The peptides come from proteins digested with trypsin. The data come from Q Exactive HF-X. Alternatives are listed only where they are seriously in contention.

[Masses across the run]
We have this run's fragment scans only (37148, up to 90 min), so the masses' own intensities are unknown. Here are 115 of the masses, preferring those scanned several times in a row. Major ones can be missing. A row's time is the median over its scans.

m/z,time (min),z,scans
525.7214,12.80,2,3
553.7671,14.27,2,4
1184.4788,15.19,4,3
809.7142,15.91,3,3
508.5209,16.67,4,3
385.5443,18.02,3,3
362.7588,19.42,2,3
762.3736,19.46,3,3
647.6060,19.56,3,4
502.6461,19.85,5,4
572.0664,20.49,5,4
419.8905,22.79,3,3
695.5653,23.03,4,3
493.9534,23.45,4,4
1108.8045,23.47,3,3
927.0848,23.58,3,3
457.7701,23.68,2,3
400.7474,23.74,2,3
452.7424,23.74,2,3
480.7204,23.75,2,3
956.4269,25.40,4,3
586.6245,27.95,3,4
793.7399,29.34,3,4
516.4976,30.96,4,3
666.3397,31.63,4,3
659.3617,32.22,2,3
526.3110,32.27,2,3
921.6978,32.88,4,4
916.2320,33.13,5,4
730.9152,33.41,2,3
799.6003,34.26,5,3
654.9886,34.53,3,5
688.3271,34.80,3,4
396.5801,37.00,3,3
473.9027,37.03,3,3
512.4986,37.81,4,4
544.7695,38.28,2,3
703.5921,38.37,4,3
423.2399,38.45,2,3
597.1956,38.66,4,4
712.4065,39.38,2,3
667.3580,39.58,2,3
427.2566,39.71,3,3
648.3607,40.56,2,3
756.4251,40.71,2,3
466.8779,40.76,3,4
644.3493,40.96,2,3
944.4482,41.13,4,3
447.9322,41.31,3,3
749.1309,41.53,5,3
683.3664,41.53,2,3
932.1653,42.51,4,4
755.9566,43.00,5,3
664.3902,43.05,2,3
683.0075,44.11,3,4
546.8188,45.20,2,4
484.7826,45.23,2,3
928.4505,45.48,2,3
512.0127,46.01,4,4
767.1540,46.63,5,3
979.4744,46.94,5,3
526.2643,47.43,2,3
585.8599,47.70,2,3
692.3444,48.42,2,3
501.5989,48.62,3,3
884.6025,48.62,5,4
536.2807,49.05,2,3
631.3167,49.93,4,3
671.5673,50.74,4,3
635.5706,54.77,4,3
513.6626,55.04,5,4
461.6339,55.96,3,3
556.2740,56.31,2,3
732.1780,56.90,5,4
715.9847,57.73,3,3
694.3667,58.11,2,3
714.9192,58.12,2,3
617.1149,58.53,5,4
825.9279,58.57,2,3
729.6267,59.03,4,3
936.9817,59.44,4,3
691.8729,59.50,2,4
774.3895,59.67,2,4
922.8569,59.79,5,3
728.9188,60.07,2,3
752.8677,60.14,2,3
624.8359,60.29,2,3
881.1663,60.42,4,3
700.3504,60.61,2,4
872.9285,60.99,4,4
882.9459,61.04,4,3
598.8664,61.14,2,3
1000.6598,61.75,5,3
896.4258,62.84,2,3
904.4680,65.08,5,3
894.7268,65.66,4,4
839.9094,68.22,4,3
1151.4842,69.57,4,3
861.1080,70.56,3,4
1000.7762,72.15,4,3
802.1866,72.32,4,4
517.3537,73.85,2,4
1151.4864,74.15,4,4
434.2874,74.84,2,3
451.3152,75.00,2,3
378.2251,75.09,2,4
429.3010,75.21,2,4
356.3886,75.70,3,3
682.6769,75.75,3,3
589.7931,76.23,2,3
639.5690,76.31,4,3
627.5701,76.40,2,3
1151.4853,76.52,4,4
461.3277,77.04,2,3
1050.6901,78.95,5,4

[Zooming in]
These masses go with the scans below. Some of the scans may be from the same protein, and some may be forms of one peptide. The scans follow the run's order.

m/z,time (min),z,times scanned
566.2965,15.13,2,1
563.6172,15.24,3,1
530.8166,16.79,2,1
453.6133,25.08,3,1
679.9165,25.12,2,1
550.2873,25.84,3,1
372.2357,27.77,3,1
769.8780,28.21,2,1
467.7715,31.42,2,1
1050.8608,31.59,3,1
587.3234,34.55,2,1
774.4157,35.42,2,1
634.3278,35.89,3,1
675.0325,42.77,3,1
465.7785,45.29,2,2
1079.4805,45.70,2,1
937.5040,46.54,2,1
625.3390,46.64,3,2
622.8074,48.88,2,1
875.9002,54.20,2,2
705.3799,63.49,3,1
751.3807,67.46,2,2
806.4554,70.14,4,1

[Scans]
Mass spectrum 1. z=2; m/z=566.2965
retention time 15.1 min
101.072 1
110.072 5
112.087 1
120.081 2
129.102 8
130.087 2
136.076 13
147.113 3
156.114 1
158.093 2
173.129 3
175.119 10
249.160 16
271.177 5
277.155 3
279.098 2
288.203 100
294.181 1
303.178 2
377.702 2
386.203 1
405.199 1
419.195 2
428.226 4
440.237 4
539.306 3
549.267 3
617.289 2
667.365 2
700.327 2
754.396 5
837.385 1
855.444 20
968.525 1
Match: YITSQVHGAR
Assignment confidence: almost certain
Ions assigned:
Imm-Q 101.072
Imm-H 110.072
Imm-R-NH3 112.087
Imm-Y 136.076
y1-NH3 158.093
y1 175.119
a2 249.160
b2 277.155
y3 303.178
y7++ 377.702
y8++ 428.226
y4 440.237
y5 539.306
y6 667.365
y7 754.396
y8 855.444
y9 968.525

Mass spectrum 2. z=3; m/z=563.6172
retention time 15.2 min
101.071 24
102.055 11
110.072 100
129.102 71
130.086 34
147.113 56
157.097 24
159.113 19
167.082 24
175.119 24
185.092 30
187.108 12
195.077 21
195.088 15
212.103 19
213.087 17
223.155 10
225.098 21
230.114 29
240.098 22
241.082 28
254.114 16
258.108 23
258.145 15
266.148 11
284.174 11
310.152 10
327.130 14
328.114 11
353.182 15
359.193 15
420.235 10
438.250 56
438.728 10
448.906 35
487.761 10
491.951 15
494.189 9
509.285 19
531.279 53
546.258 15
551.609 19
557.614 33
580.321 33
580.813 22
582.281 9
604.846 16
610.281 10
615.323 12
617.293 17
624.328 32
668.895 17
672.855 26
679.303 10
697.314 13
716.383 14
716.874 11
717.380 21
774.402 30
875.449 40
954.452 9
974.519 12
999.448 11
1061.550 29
Match: QESPSVSVTGHAAPGHK
Assignment confidence: almost certain
Ions assigned:
a1 101.071
Imm-E 102.055
Imm-H 110.072
y1-H2O 129.102
y1-NH3 130.086
y1 147.113
internal SP-CO 157.097
internal SV-CO 159.113
internal SP-H2O 167.082
internal SP 185.092
internal SV 187.108
internal GH 195.088
a2 230.114
b2-H2O 240.098
b2-NH3 241.082
b2 258.108
internal VTG 258.145
y2 284.174
b3-H2O 327.130
b3-NH3 328.114
y7++ 359.193
y4-H2O 420.235
y4 438.250
y14+++ 448.906
y10++ 487.761
y5 509.285
y11++ 531.279
b11-H2O++ 546.258
p-H2O+++ 557.614
y6 580.321
y12++ 580.813
b6-H2O 610.281
y13-H2O++ 615.323
b13-H2O++ 617.293
y13++ 624.328
y14++ 672.855
b7-H2O 697.314
y7 717.380
y8 774.402
y9 875.449
b10-H2O 954.452
y10 974.519
y11 1061.550

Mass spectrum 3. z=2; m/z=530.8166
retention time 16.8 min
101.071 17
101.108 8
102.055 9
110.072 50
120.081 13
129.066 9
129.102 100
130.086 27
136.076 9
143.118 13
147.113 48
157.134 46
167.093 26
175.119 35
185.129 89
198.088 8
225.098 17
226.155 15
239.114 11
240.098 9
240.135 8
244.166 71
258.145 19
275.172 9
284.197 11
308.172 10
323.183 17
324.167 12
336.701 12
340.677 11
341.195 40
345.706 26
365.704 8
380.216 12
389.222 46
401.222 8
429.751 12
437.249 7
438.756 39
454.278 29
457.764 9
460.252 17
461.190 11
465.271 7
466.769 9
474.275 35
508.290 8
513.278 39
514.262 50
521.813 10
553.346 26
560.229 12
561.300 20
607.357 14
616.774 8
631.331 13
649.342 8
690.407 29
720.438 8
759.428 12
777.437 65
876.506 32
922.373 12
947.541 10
Match: LAVSHVIH[Carbamidomethyl]K
Assignment confidence: highly likely
Ions assigned:
Imm-K 101.108
Imm-H 110.072
y1-H2O 129.102
y1-NH3 130.086
y1 147.113
a2 157.134
b2 185.129
internal SH 225.098
internal AVS-H2O 240.135
internal AVS 258.145
b3 284.197
internal IH[Carbamidomethyl] 308.172
y2-H2O 323.183
y2-NH3 324.167
y2 341.195
y5++ 345.706
y6-H2O++ 380.216
y6++ 389.222
y7-H2O++ 429.751
y3-NH3 437.249
y7++ 438.756
y3 454.278
b8++ 457.764
y8-H2O++ 465.271
y8++ 474.275
b5 508.290
p-H2O++ 521.813
y4 553.346
b6 607.357
y5 690.407
b7 720.438
y6-H2O 759.428
y6 777.437
y7 876.506
y8 947.541

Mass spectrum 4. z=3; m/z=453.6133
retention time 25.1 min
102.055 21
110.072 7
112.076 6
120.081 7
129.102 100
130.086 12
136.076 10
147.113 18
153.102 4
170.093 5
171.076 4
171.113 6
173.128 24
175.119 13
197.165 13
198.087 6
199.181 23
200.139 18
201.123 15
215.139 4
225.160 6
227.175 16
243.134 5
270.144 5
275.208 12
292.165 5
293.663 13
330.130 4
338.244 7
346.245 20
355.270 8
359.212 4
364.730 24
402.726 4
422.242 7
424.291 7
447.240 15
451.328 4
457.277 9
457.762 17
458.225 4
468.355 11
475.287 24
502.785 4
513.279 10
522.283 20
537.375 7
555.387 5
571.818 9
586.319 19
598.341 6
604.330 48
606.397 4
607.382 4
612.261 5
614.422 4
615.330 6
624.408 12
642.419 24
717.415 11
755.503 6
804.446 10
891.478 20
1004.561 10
Match: KLLLSSLEEAKK
Assignment confidence: almost certain
Ions assigned:
Imm-E 102.055
y1-H2O 129.102
y1-NH3 130.086
y1 147.113
internal LS-CO 173.128
internal LL-CO 199.181
internal AK 200.139
internal LS 201.123
internal LE-CO 215.139
b2-NH3 225.160
internal LL 227.175
internal LE 243.134
y2 275.208
y5-H2O++ 293.663
internal EEA 330.130
b3-NH3 338.244
y3 346.245
b3 355.270
y6++ 359.212
y7++ 402.726
b4-NH3 451.328
y4-H2O 457.277
internal EEAK 458.225
b4 468.355
y4 475.287
y9++ 502.785
b5-H2O 537.375
b5 555.387
y5-H2O 586.319
y5 604.330
a6 614.422
b6-H2O 624.408
b6 642.419
y6 717.415
b7 755.503
y7 804.446
y8 891.478
y9 1004.561

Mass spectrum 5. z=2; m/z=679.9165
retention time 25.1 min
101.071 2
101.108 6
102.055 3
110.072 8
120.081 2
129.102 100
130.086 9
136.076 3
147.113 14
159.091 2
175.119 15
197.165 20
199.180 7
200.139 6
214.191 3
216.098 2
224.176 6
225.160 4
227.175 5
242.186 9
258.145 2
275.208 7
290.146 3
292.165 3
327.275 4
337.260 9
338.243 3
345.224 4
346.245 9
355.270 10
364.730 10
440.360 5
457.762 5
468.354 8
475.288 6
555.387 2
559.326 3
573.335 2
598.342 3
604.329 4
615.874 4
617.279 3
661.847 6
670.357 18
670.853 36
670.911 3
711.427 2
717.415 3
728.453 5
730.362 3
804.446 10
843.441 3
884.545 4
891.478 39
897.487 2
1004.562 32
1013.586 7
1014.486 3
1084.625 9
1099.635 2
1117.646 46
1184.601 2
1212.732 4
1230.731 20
The same neutral mass as scan 4, at another charge and at about the same time. Shared peaks include scan 4's y2, y3, y4, y5, y6, y7, y8 and y9.
Match: KLLLSSLEEAKK
Assignment confidence: almost certain
Ions assigned:
a1 101.108
Imm-E 102.055
y1-H2O 129.102
y1-NH3 130.086
y1 147.113
internal LL-CO 199.180
internal AK 200.139
a2 214.191
b2-H2O 224.176
b2-NH3 225.160
internal LL 227.175
b2 242.186
y2 275.208
a3 327.275
b3-H2O 337.260
b3-NH3 338.243
y3 346.245
b3 355.270
a4 440.360
b4 468.354
y4 475.288
b5 555.387
y10++ 559.326
y5 604.329
y11++ 615.874
p-H2O++ 670.911
y6 717.415
y7 804.446
b8 884.545
y8 891.478
y9 1004.562
b9 1013.586
b10 1084.625
y10-H2O 1099.635
y10 1117.646
y11 1230.731

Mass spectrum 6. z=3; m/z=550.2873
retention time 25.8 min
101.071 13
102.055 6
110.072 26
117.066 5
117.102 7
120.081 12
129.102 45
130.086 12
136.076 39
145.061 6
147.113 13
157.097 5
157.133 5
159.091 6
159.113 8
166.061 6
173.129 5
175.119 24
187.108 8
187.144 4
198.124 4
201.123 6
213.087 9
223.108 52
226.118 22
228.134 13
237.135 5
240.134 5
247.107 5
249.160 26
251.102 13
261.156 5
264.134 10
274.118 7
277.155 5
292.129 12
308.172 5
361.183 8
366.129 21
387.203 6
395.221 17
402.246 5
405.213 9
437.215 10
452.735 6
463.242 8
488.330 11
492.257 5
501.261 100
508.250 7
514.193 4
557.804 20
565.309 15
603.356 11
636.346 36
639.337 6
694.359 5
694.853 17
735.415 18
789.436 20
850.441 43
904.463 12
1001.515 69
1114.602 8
Match: GSVQYLPDWDK[Carbamidomethyl]KR
Assignment confidence: about even
Could also be: GSVQYLPDWDKK[Carbamidomethyl]R, less likely
Ions assigned for the leading candidate:
Imm-Q 101.071
a2 117.066
Imm-Y 136.076
b2 145.061
Imm-W 159.091
internal SV-CO 159.113
y1 175.119
internal SV 187.108
internal PD 213.087
b3-H2O 226.118
internal VQ 228.134
internal YL-CO 249.160
internal QY-CO 264.134
internal YL 277.155
internal QY 292.129
y5++ 395.221
internal QYL 405.213
y6++ 452.735
y3 488.330
y7-H2O++ 492.257
y7++ 501.261
internal PDWD 514.193
y8++ 557.804
y4 603.356
y9++ 639.337
y10-H2O++ 694.359
y10-NH3++ 694.853
y5 789.436
y6 904.463
y7 1001.515
y8 1114.602

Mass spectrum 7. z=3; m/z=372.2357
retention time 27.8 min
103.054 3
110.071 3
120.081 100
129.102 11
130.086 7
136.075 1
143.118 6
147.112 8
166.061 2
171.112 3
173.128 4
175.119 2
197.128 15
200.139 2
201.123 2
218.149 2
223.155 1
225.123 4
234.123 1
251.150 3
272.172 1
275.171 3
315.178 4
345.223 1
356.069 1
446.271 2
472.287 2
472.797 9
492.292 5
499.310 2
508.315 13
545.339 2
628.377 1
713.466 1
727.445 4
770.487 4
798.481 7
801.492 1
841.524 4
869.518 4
Match: GLSLTRVGLAK
Assignment confidence: almost certain
Source protein: Major facilitator superfamily domain-containing protein 3 (MFSD3, Q96ES6)
Ions assigned:
y1-H2O 129.102
y1-NH3 130.086
a2 143.118
y1 147.112
b2 171.112
y2-H2O 200.139
y2-NH3 201.123
y2 218.149
y9++ 472.797
b6 628.377
b7 727.445

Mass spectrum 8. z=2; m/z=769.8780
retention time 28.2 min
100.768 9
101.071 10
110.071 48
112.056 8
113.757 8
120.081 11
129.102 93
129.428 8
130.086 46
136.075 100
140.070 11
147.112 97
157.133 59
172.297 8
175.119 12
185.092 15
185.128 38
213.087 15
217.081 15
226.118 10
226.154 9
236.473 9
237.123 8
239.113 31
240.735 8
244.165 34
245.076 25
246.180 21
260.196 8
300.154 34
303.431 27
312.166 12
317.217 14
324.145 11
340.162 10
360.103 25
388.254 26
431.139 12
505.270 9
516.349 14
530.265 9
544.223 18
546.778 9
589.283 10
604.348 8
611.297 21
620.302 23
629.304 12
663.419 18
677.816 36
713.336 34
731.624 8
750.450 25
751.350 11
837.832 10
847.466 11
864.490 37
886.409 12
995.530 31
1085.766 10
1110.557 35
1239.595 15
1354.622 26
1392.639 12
Match: LADEDMNSFKAAVK
Assignment confidence: almost certain
Ions assigned:
Imm-F 120.081
y1-H2O 129.102
y1-NH3 130.086
y1 147.112
a2 157.133
b2 185.128
internal DE-CO 217.081
internal DE 245.076
y2 246.180
b3 300.154
y3 317.217
internal DED 360.103
y4 388.254
internal ADED 431.139
y5 516.349
b5 544.223
y10-H2O++ 546.778
y11-H2O++ 611.297
y11++ 620.302
y6 663.419
y12++ 677.816
y13++ 713.336
y7 750.450
y8-NH3 847.466
y8 864.490
y9 995.530
y10 1110.557
y11 1239.595
y12 1354.622
b13 1392.639

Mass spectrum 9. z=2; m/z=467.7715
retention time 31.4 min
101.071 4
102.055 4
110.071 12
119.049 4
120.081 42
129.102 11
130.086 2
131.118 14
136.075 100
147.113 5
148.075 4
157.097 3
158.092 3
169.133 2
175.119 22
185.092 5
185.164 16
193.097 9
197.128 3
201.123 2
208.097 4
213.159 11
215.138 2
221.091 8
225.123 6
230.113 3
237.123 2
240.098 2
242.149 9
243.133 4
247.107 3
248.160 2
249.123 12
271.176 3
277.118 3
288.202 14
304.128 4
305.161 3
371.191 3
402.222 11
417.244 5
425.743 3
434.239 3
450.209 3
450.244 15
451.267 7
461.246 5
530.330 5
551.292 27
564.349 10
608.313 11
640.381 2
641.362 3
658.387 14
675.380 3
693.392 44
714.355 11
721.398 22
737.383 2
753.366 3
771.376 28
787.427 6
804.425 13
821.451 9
Match: LQELYLR
Assignment confidence: about even
Could also be: IQELYIR, about even
Ions assigned for the leading candidate:
Imm-Q 101.071
Imm-E 102.055
Imm-Y 136.075
y1-NH3 158.092
y1 175.119
internal EL-CO 215.138
b2-NH3 225.123
b2 242.149
internal EL 243.133
y2-NH3 271.176
y2 288.202
b3 371.191
y6-H2O++ 402.222
y3-NH3 434.239
y3 451.267
y4 564.349
y5-H2O 675.380
y5 693.392
y6-NH3 804.425
y6 821.451

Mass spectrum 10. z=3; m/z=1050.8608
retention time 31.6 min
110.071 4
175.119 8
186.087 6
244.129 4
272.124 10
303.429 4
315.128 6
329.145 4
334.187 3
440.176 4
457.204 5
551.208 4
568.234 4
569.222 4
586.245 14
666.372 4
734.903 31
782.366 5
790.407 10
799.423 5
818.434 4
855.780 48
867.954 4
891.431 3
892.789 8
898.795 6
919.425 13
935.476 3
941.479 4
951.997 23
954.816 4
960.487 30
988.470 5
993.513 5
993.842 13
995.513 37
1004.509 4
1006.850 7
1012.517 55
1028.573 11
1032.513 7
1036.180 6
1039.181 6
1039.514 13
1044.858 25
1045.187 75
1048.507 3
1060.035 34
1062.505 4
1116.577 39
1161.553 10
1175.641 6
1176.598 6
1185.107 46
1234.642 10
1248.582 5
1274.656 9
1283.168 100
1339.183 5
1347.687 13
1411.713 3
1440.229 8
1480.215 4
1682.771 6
Match: DGVGQEPVHLESPAHEHRFPLGPVTSTTR
Assignment confidence: almost certain
Ions assigned:
Imm-H 110.071
y1 175.119
internal GQ 186.087
a3 244.129
b3 272.124
internal GQE 315.128
b4 329.145
internal PVH 334.187
b5-NH3 440.176
b5 457.204
b6-H2O 568.234
b6-NH3 569.222
b6 586.245
y12++ 666.372
y13++ 734.903
b8 782.366
y14++ 799.423
y8 818.434
y15++ 867.954
a9 891.431
b9 919.425
y17++ 951.997
y26+++ 960.487
b18++ 988.470
y27+++ 993.513
y27+++ iso1 993.842
y18++ 995.513
a10 1004.509
y28+++ 1012.517
y10 1028.573
b10 1032.513
p-H2O+++ 1044.858
p-NH3+++ 1045.187
y19++ 1060.035
y20++ 1116.577
b11 1161.553
y11 1175.641
y21-NH3++ 1176.598
y21++ 1185.107
y22++ 1234.642
b12 1248.582
y23-NH3++ 1274.656
y23++ 1283.168
y24-NH3++ 1339.183
y24++ 1347.687
y25++ 1411.713
y26++ 1440.229
b28-NH3++ 1480.215
b16 1682.771

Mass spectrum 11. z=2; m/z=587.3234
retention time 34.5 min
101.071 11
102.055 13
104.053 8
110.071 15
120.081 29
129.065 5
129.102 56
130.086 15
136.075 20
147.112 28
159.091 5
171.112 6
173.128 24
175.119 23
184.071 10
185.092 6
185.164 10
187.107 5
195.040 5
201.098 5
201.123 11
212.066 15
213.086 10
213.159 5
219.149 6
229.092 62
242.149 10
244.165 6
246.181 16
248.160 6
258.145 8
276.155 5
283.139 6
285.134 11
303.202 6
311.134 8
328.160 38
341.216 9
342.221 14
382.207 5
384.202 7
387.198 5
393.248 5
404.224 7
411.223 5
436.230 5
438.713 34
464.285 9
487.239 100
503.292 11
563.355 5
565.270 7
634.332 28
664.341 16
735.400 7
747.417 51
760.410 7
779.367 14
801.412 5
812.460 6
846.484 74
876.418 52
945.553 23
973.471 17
Match: NNVVLMVTQR
Assignment confidence: almost certain
Ions assigned:
Imm-Q 101.071
Imm-M 104.053
y1 175.119
a2 201.098
b2-NH3 212.066
b2 229.092
b3-NH3 311.134
b3 328.160
y3-NH3 387.198
y3 404.224
y4 503.292
y5 634.332
y6 747.417
y7 846.484
y8 945.553

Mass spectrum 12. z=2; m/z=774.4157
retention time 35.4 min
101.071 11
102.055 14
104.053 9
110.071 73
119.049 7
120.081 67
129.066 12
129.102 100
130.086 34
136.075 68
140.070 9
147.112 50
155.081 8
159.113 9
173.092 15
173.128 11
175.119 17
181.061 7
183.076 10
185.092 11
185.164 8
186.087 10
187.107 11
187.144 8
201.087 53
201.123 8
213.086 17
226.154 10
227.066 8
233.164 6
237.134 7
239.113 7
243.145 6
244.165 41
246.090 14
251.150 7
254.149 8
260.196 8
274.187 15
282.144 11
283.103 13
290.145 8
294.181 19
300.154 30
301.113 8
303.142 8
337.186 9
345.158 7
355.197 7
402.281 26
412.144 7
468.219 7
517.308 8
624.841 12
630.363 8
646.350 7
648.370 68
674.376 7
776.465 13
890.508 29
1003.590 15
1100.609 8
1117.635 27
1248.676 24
Match: EAVMNINKPGSLFK
Assignment confidence: almost certain
Ions assigned:
a1 102.055
Imm-M 104.053
Imm-F 120.081
y1-H2O 129.102
y1-NH3 130.086
y1 147.112
internal PG 155.081
a2 173.092
internal SL-CO 173.128
b2-H2O 183.076
b2 201.087
internal SL 201.123
internal KP 226.154
internal NK 243.145
internal MN 246.090
b3-H2O 282.144
y2 294.181
b3 300.154
internal VMN 345.158
internal PGSL 355.197
y11++ 624.841
y6-H2O 630.363
y6 648.370
y12++ 674.376
y7 776.465
y8 890.508
y9 1003.590
y10-NH3 1100.609
y10 1117.635
y11 1248.676

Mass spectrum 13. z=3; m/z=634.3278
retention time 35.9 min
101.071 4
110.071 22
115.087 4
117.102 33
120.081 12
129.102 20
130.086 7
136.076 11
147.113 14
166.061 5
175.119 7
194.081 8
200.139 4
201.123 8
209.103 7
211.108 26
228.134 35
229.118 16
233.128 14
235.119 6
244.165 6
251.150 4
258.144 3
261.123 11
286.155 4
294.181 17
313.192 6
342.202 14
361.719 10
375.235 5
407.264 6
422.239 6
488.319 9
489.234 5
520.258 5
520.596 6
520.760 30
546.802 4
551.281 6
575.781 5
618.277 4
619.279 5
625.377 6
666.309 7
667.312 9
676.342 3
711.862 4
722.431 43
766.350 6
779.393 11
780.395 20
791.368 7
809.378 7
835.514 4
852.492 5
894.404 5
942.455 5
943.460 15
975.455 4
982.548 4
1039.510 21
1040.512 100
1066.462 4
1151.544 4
Match: EVLHADSGPC[Carbamidomethyl]LPHLLSR
Assignment confidence: almost certain
Ions assigned:
Imm-H 110.071
y1 175.119
a2 201.123
b2-H2O 211.108
b2 229.118
y5++ 313.192
b3 342.202
y6++ 361.719
y3 375.235
y4 488.319
y14+++ 520.596
y9++ 546.802
y5 625.377
y12++ 676.342
y13++ 711.862
y6 722.431
y14++ 780.395
b8-H2O 791.368
b8 809.378
y7 835.514
b10 1066.462
Probable co-eluting peptide: VQPYLDEFQK, 2+, precursor 633.82. Ions: y1 147.113, b2 228.134, y3 422.239, y4 551.281, y5 666.309, y6 779.393, y7 942.455, y8 1039.510

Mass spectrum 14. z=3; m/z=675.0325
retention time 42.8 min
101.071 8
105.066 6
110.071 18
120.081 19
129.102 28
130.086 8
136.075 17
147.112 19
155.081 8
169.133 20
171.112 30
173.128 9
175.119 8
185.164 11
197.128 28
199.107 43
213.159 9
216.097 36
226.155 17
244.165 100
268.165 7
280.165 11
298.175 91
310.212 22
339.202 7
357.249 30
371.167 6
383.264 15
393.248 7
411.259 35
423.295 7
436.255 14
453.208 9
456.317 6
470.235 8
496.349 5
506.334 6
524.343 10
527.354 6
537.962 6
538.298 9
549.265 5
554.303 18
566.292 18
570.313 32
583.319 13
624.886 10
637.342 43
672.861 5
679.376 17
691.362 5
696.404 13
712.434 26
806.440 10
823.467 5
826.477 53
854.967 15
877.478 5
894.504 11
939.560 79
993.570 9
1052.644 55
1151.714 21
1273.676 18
Match: SQVPPGLAPPLQFHPQGPR
Assignment confidence: almost certain
Ions assigned:
Imm-Q 101.071
Imm-H 110.071
Imm-F 120.081
y1 175.119
b2 216.097
a6 538.298
b6-NH3 549.265
y5 554.303
b6 566.292
y16+++ 570.313
y11++ 637.342
y12++ 672.861
b7 679.376
y6 691.362
y15++ 806.440
y16++ 854.967
y11 1273.676
Probable co-eluting peptide: TPVILNGQAVLPK, 2+, precursor 675.41. Ions: y1 147.112, b2 199.107, y2 244.165, b3 298.175, y3 357.249, b4 411.259, y4 456.317, b5 524.343, y5 527.354, y7 712.434, b8 823.467, y8 826.477, b9 894.504, y9 939.560, b10 993.570, y10 1052.644, y11 1151.714

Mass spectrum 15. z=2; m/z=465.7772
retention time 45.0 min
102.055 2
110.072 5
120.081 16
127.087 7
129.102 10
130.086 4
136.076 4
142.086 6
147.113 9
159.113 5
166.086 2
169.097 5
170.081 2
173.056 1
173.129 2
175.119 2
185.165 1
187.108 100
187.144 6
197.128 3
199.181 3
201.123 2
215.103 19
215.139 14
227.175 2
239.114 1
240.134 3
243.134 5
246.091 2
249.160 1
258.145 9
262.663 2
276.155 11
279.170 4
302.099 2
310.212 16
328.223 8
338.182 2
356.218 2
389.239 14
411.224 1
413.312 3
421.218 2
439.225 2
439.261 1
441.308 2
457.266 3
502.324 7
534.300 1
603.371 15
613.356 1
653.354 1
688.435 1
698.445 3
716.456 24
Match: DVLTIIEK
Assignment confidence: almost certain
Ions assigned:
Imm-E 102.055
y1-H2O 129.102
y1-NH3 130.086
y1 147.113
a2 187.108
internal LT-CO 187.144
internal LT-H2O 197.128
internal II-CO 199.181
b2 215.103
internal LT 215.139
internal II 227.175
internal IE 243.134
y2-H2O 258.145
y2 276.155
internal LTI-H2O 310.212
internal LTI 328.223
internal IIE 356.218
y3 389.239
b4-H2O 411.224
internal LTII 441.308
p-NH3++ 457.266
y4 502.324
y5 603.371
y6-H2O 698.445
y6 716.456

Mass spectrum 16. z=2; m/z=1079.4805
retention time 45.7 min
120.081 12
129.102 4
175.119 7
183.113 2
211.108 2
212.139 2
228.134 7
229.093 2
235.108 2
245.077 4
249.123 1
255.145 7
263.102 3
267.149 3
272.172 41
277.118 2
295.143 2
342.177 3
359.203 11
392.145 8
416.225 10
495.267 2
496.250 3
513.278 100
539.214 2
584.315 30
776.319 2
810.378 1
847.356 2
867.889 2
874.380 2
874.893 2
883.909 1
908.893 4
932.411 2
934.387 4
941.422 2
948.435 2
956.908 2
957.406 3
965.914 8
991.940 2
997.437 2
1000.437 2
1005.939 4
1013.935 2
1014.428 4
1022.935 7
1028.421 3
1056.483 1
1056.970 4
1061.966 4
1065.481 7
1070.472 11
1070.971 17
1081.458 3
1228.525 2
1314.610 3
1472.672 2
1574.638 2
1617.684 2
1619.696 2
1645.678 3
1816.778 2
Match: TPSGSEASSNPSEPTDTPGSPR
Assignment confidence: more likely than not
Ions assigned:
y1 175.119
y2-NH3 255.145
y2 272.172
y3-NH3 342.177
y3 359.203
y4 416.225
y5-H2O 495.267
y5-NH3 496.250
y5 513.278
p-H2O++ 1070.472
p-NH3++ 1070.971
a17 1617.684
b17 1645.678

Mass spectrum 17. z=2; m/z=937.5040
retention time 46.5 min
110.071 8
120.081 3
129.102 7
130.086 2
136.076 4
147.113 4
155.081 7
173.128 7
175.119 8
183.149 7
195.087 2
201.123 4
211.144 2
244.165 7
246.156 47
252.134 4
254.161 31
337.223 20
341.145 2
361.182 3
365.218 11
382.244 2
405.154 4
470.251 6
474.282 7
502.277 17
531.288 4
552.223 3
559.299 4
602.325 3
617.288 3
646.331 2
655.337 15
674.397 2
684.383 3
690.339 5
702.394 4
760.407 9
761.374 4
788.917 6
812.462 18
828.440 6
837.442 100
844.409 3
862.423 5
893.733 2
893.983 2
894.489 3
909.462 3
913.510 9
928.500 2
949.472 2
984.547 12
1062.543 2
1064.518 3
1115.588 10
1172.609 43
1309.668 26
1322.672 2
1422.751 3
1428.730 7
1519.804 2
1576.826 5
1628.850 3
Match: SLPGPIHGMATPLAGIDAR
Assignment confidence: almost certain
Ions assigned:
Imm-H 110.071
internal PG 155.081
a2 173.128
y1 175.119
internal LP-CO 183.149
internal HG 195.087
b2 201.123
internal LP 211.144
y2 246.156
internal PGP 252.134
y3 361.182
internal LPGP 365.218
internal PGPIH 502.277
y5 531.288
internal PGPIHG 559.299
y6 602.325
y13-H2O++ 646.331
y13++ 655.337
a7 674.397
b7-H2O 684.383
b7 702.394
y15++ 760.407
y16++ 788.917
y8 812.462
y17-H2O++ 828.440
y17++ 837.442
y18++ 893.983
y18++ iso1 894.489
y9 913.510
p-H2O++ 928.500
y10 984.547
b11 1062.543
y11 1115.588
y12 1172.609
y13 1309.668
y14 1422.751
y15 1519.804
y16 1576.826
b17 1628.850

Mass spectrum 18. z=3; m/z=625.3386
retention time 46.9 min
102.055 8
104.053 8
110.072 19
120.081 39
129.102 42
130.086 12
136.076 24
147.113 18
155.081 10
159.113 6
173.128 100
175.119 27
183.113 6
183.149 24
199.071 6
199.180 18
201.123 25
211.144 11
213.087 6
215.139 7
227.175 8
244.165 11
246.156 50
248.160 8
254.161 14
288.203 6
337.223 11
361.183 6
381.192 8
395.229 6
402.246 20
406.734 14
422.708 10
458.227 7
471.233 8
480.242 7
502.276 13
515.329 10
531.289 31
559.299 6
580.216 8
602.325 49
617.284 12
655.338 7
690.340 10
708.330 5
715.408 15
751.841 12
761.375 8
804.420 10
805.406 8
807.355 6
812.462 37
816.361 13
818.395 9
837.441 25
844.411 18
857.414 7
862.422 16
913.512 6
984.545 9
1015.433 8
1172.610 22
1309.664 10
The same neutral mass as scan 17, at another charge and at about the same time. Shared peaks include that scan's y6, y8, y9, y10, y12, y13, y13++ and y17++.
Match: SLPGPIHGMATPLAGIDAR
Assignment confidence: almost certain
Ions assigned:
Imm-M 104.053
Imm-H 110.072
internal PG 155.081
a2 173.128
y1 175.119
b2-H2O 183.113
internal LP-CO 183.149
b2 201.123
internal LP 211.144
y2 246.156
y3 361.183
y8++ 406.734
internal PGPIH 502.276
y5 531.289
internal PGPIHG 559.299
y6 602.325
y13++ 655.338
y7 715.408
y8 812.462
y17++ 837.441
y9 913.512
y10 984.545
y12 1172.610
y13 1309.664

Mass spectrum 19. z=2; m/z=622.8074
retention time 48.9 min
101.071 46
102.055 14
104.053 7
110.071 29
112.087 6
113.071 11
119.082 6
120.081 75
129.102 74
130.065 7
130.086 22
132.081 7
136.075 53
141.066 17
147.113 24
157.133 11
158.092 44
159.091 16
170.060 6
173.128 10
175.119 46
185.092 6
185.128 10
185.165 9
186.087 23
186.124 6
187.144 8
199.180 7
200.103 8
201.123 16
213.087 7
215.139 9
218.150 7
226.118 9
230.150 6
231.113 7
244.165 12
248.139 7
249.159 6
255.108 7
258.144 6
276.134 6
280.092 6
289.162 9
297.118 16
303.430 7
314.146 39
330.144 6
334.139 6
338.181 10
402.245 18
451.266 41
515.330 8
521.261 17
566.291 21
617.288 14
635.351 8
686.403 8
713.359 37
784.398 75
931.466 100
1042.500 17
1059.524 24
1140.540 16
Match: NAQFAFDLYR
Assignment confidence: almost certain
Ions assigned:
Imm-Q 101.071
Imm-R-NH3 112.087
Imm-F 120.081
Imm-Y 136.075
a2 158.092
y1 175.119
b2 186.087
internal AQ 200.103
internal QF-CO 248.139
internal QF 276.134
b3-NH3 297.118
b3 314.146
internal AFD 334.139
y2 338.181
y3 451.266
y8-H2O++ 521.261
y4 566.291
y5 713.359
y6 784.398
y7 931.466
y8-NH3 1042.500
y8 1059.524

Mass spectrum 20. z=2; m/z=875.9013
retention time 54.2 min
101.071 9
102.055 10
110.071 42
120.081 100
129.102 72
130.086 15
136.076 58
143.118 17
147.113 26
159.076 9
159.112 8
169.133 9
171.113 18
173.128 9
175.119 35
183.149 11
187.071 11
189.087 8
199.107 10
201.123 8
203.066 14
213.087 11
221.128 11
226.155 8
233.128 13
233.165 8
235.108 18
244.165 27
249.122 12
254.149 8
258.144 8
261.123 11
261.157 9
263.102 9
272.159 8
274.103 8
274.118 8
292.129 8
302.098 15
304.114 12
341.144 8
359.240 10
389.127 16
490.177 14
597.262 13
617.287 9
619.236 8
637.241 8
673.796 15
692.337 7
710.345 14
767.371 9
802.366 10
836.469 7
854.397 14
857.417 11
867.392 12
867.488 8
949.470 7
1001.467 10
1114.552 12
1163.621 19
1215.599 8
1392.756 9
Match: IFTSDADFSGITN[Ammonia-loss]DHK
Assignment confidence: less likely
Ions assigned:
Imm-H 110.071
Imm-F 120.081
y1-H2O 129.102
y1-NH3 130.086
y1 147.113
a2 233.165
internal GIT-H2O 254.149
internal SGI 258.144
b2 261.157
internal GIT 272.159
internal SDA 274.103
internal FSG-H2O 274.118
internal FSG 292.129
internal DAD 302.098
internal TSD 304.114
internal SDAD 389.127
y5 597.262
b6-H2O 617.287
y6-H2O 692.337
y6 710.345
y7 767.371
y8 854.397
p-NH3++ 867.392
y9 1001.467

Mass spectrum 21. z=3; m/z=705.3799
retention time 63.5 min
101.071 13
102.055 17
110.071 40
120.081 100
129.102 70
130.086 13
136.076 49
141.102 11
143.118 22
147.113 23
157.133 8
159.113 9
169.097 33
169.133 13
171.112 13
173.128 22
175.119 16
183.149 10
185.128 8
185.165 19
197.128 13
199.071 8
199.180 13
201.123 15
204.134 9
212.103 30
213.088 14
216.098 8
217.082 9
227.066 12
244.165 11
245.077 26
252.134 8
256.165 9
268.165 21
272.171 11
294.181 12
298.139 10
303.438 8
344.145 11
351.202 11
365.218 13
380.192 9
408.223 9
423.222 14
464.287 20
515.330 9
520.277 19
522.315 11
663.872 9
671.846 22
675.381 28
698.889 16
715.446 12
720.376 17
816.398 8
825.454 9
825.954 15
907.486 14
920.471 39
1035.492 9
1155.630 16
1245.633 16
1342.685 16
Match: PAVPVPNPPPIDPASLEEFK
Assignment confidence: almost certain
Ions assigned:
Imm-E 102.055
Imm-F 120.081
y1-H2O 129.102
y1-NH3 130.086
a2 141.102
y1 147.113
b2 169.097
b3 268.165
y2 294.181
b4 365.218
internal PVPN 408.223
y3 423.222
b5 464.287
internal PPPID 520.277
y12++ 671.846
b7 675.381
y13++ 720.376
y8 920.471
y9 1035.492
y11 1245.633
y12 1342.685

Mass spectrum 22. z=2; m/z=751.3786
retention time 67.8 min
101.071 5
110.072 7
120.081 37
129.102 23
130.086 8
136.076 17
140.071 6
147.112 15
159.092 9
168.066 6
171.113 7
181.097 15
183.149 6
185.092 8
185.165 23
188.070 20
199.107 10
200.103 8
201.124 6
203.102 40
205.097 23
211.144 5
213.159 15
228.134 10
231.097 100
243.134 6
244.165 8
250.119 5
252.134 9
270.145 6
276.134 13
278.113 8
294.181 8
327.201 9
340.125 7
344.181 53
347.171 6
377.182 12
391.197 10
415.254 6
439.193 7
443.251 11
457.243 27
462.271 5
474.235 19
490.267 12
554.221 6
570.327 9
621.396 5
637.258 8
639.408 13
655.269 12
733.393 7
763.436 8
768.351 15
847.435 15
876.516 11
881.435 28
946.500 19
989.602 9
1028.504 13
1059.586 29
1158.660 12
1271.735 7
Match: DSHVDTILFPTAW
Assignment confidence: highly likely
Ions assigned:
Imm-H 110.072
Imm-F 120.081
Imm-W 159.092
y1 205.097
internal PTA-H2O 252.134
internal PTA 270.145
y2 276.134
b3 340.125
y3 377.182
b4 439.193
internal DTIL 443.251
y4 474.235
b5 554.221
b6-H2O 637.258
b6 655.269
b7 768.351
b8 881.435
b9 1028.504

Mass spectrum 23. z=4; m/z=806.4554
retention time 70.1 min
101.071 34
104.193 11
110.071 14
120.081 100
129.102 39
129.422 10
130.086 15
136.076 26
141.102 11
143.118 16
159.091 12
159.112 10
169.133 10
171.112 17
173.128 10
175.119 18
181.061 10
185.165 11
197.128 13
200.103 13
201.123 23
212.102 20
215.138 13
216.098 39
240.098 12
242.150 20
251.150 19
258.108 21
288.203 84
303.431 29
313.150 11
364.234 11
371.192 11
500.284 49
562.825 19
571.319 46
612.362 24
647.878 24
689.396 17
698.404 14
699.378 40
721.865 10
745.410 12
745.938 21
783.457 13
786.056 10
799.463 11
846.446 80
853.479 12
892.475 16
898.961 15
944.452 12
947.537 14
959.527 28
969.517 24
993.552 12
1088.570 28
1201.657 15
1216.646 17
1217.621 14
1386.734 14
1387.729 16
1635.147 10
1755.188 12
Match: LHLKYQLDLVATLSQLGLQELFQAPDLR
Assignment confidence: almost certain
Ions assigned:
Imm-Q 101.071
Imm-H 110.071
Imm-F 120.081
Imm-Y 136.076
internal VA-CO 143.118
internal VA 171.112
internal LS-CO 173.128
y1 175.119
internal TL-H2O 197.128
internal QA 200.103
internal LS 201.123
internal TL 215.138
internal SQ 216.098
internal QE-H2O 240.098
internal QL 242.150
b2 251.150
internal QE 258.108
y2 288.203
b3 364.234
internal LQE 371.192
y4 500.284
b9++ 562.825
y5 571.319
b10++ 612.362
b11++ 647.878
b12-H2O++ 689.396
b12++ 698.404
y6 699.378
b13-H2O++ 745.938
b6 783.457
y7 846.446
b15-H2O++ 853.479
b17++ 947.537
y8 959.527
b8-H2O 993.552
y9 1088.570
y12 1386.734
y12 iso1 1387.729

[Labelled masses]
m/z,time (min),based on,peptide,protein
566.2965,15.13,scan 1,YITSQVHGAR,-
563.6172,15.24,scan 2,QESPSVSVTGHAAPGHK,-
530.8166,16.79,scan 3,LAVSHVIH[Carbamidomethyl]K,-
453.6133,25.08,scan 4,KLLLSSLEEAKK,-
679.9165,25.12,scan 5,KLLLSSLEEAKK,-
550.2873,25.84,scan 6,GSVQYLPDWDK[Carbamidomethyl]KR (only a guess),-
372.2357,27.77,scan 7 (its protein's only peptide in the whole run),GLSLTRVGLAK,MFSD3 (rests on one peptide)
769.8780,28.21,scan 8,LADEDMNSFKAAVK,-
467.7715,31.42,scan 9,LQELYLR (I or L uncertain),-
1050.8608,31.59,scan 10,DGVGQEPVHLESPAHEHRFPLGPVTSTTR,-
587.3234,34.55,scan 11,NNVVLMVTQR,-
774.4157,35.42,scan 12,EAVMNINKPGSLFK,-
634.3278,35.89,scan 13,EVLHADSGPC[Carbamidomethyl]LPHLLSR,-
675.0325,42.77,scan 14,SQVPPGLAPPLQFHPQGPR,-
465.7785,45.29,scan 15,DVLTIIEK,-
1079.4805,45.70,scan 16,TPSGSEASSNPSEPTDTPGSPR (uncertain),-
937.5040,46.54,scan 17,SLPGPIHGMATPLAGIDAR,-
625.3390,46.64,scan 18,SLPGPIHGMATPLAGIDAR,-
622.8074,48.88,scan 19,NAQFAFDLYR,-
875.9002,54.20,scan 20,IFTSDADFSGITN[Ammonia-loss]DHK (only a guess),-
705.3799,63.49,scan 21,PAVPVPNPPPIDPASLEEFK,-
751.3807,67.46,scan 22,DSHVDTILFPTAW,-
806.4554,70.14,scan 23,LHLKYQLDLVATLSQLGLQELFQAPDLR,-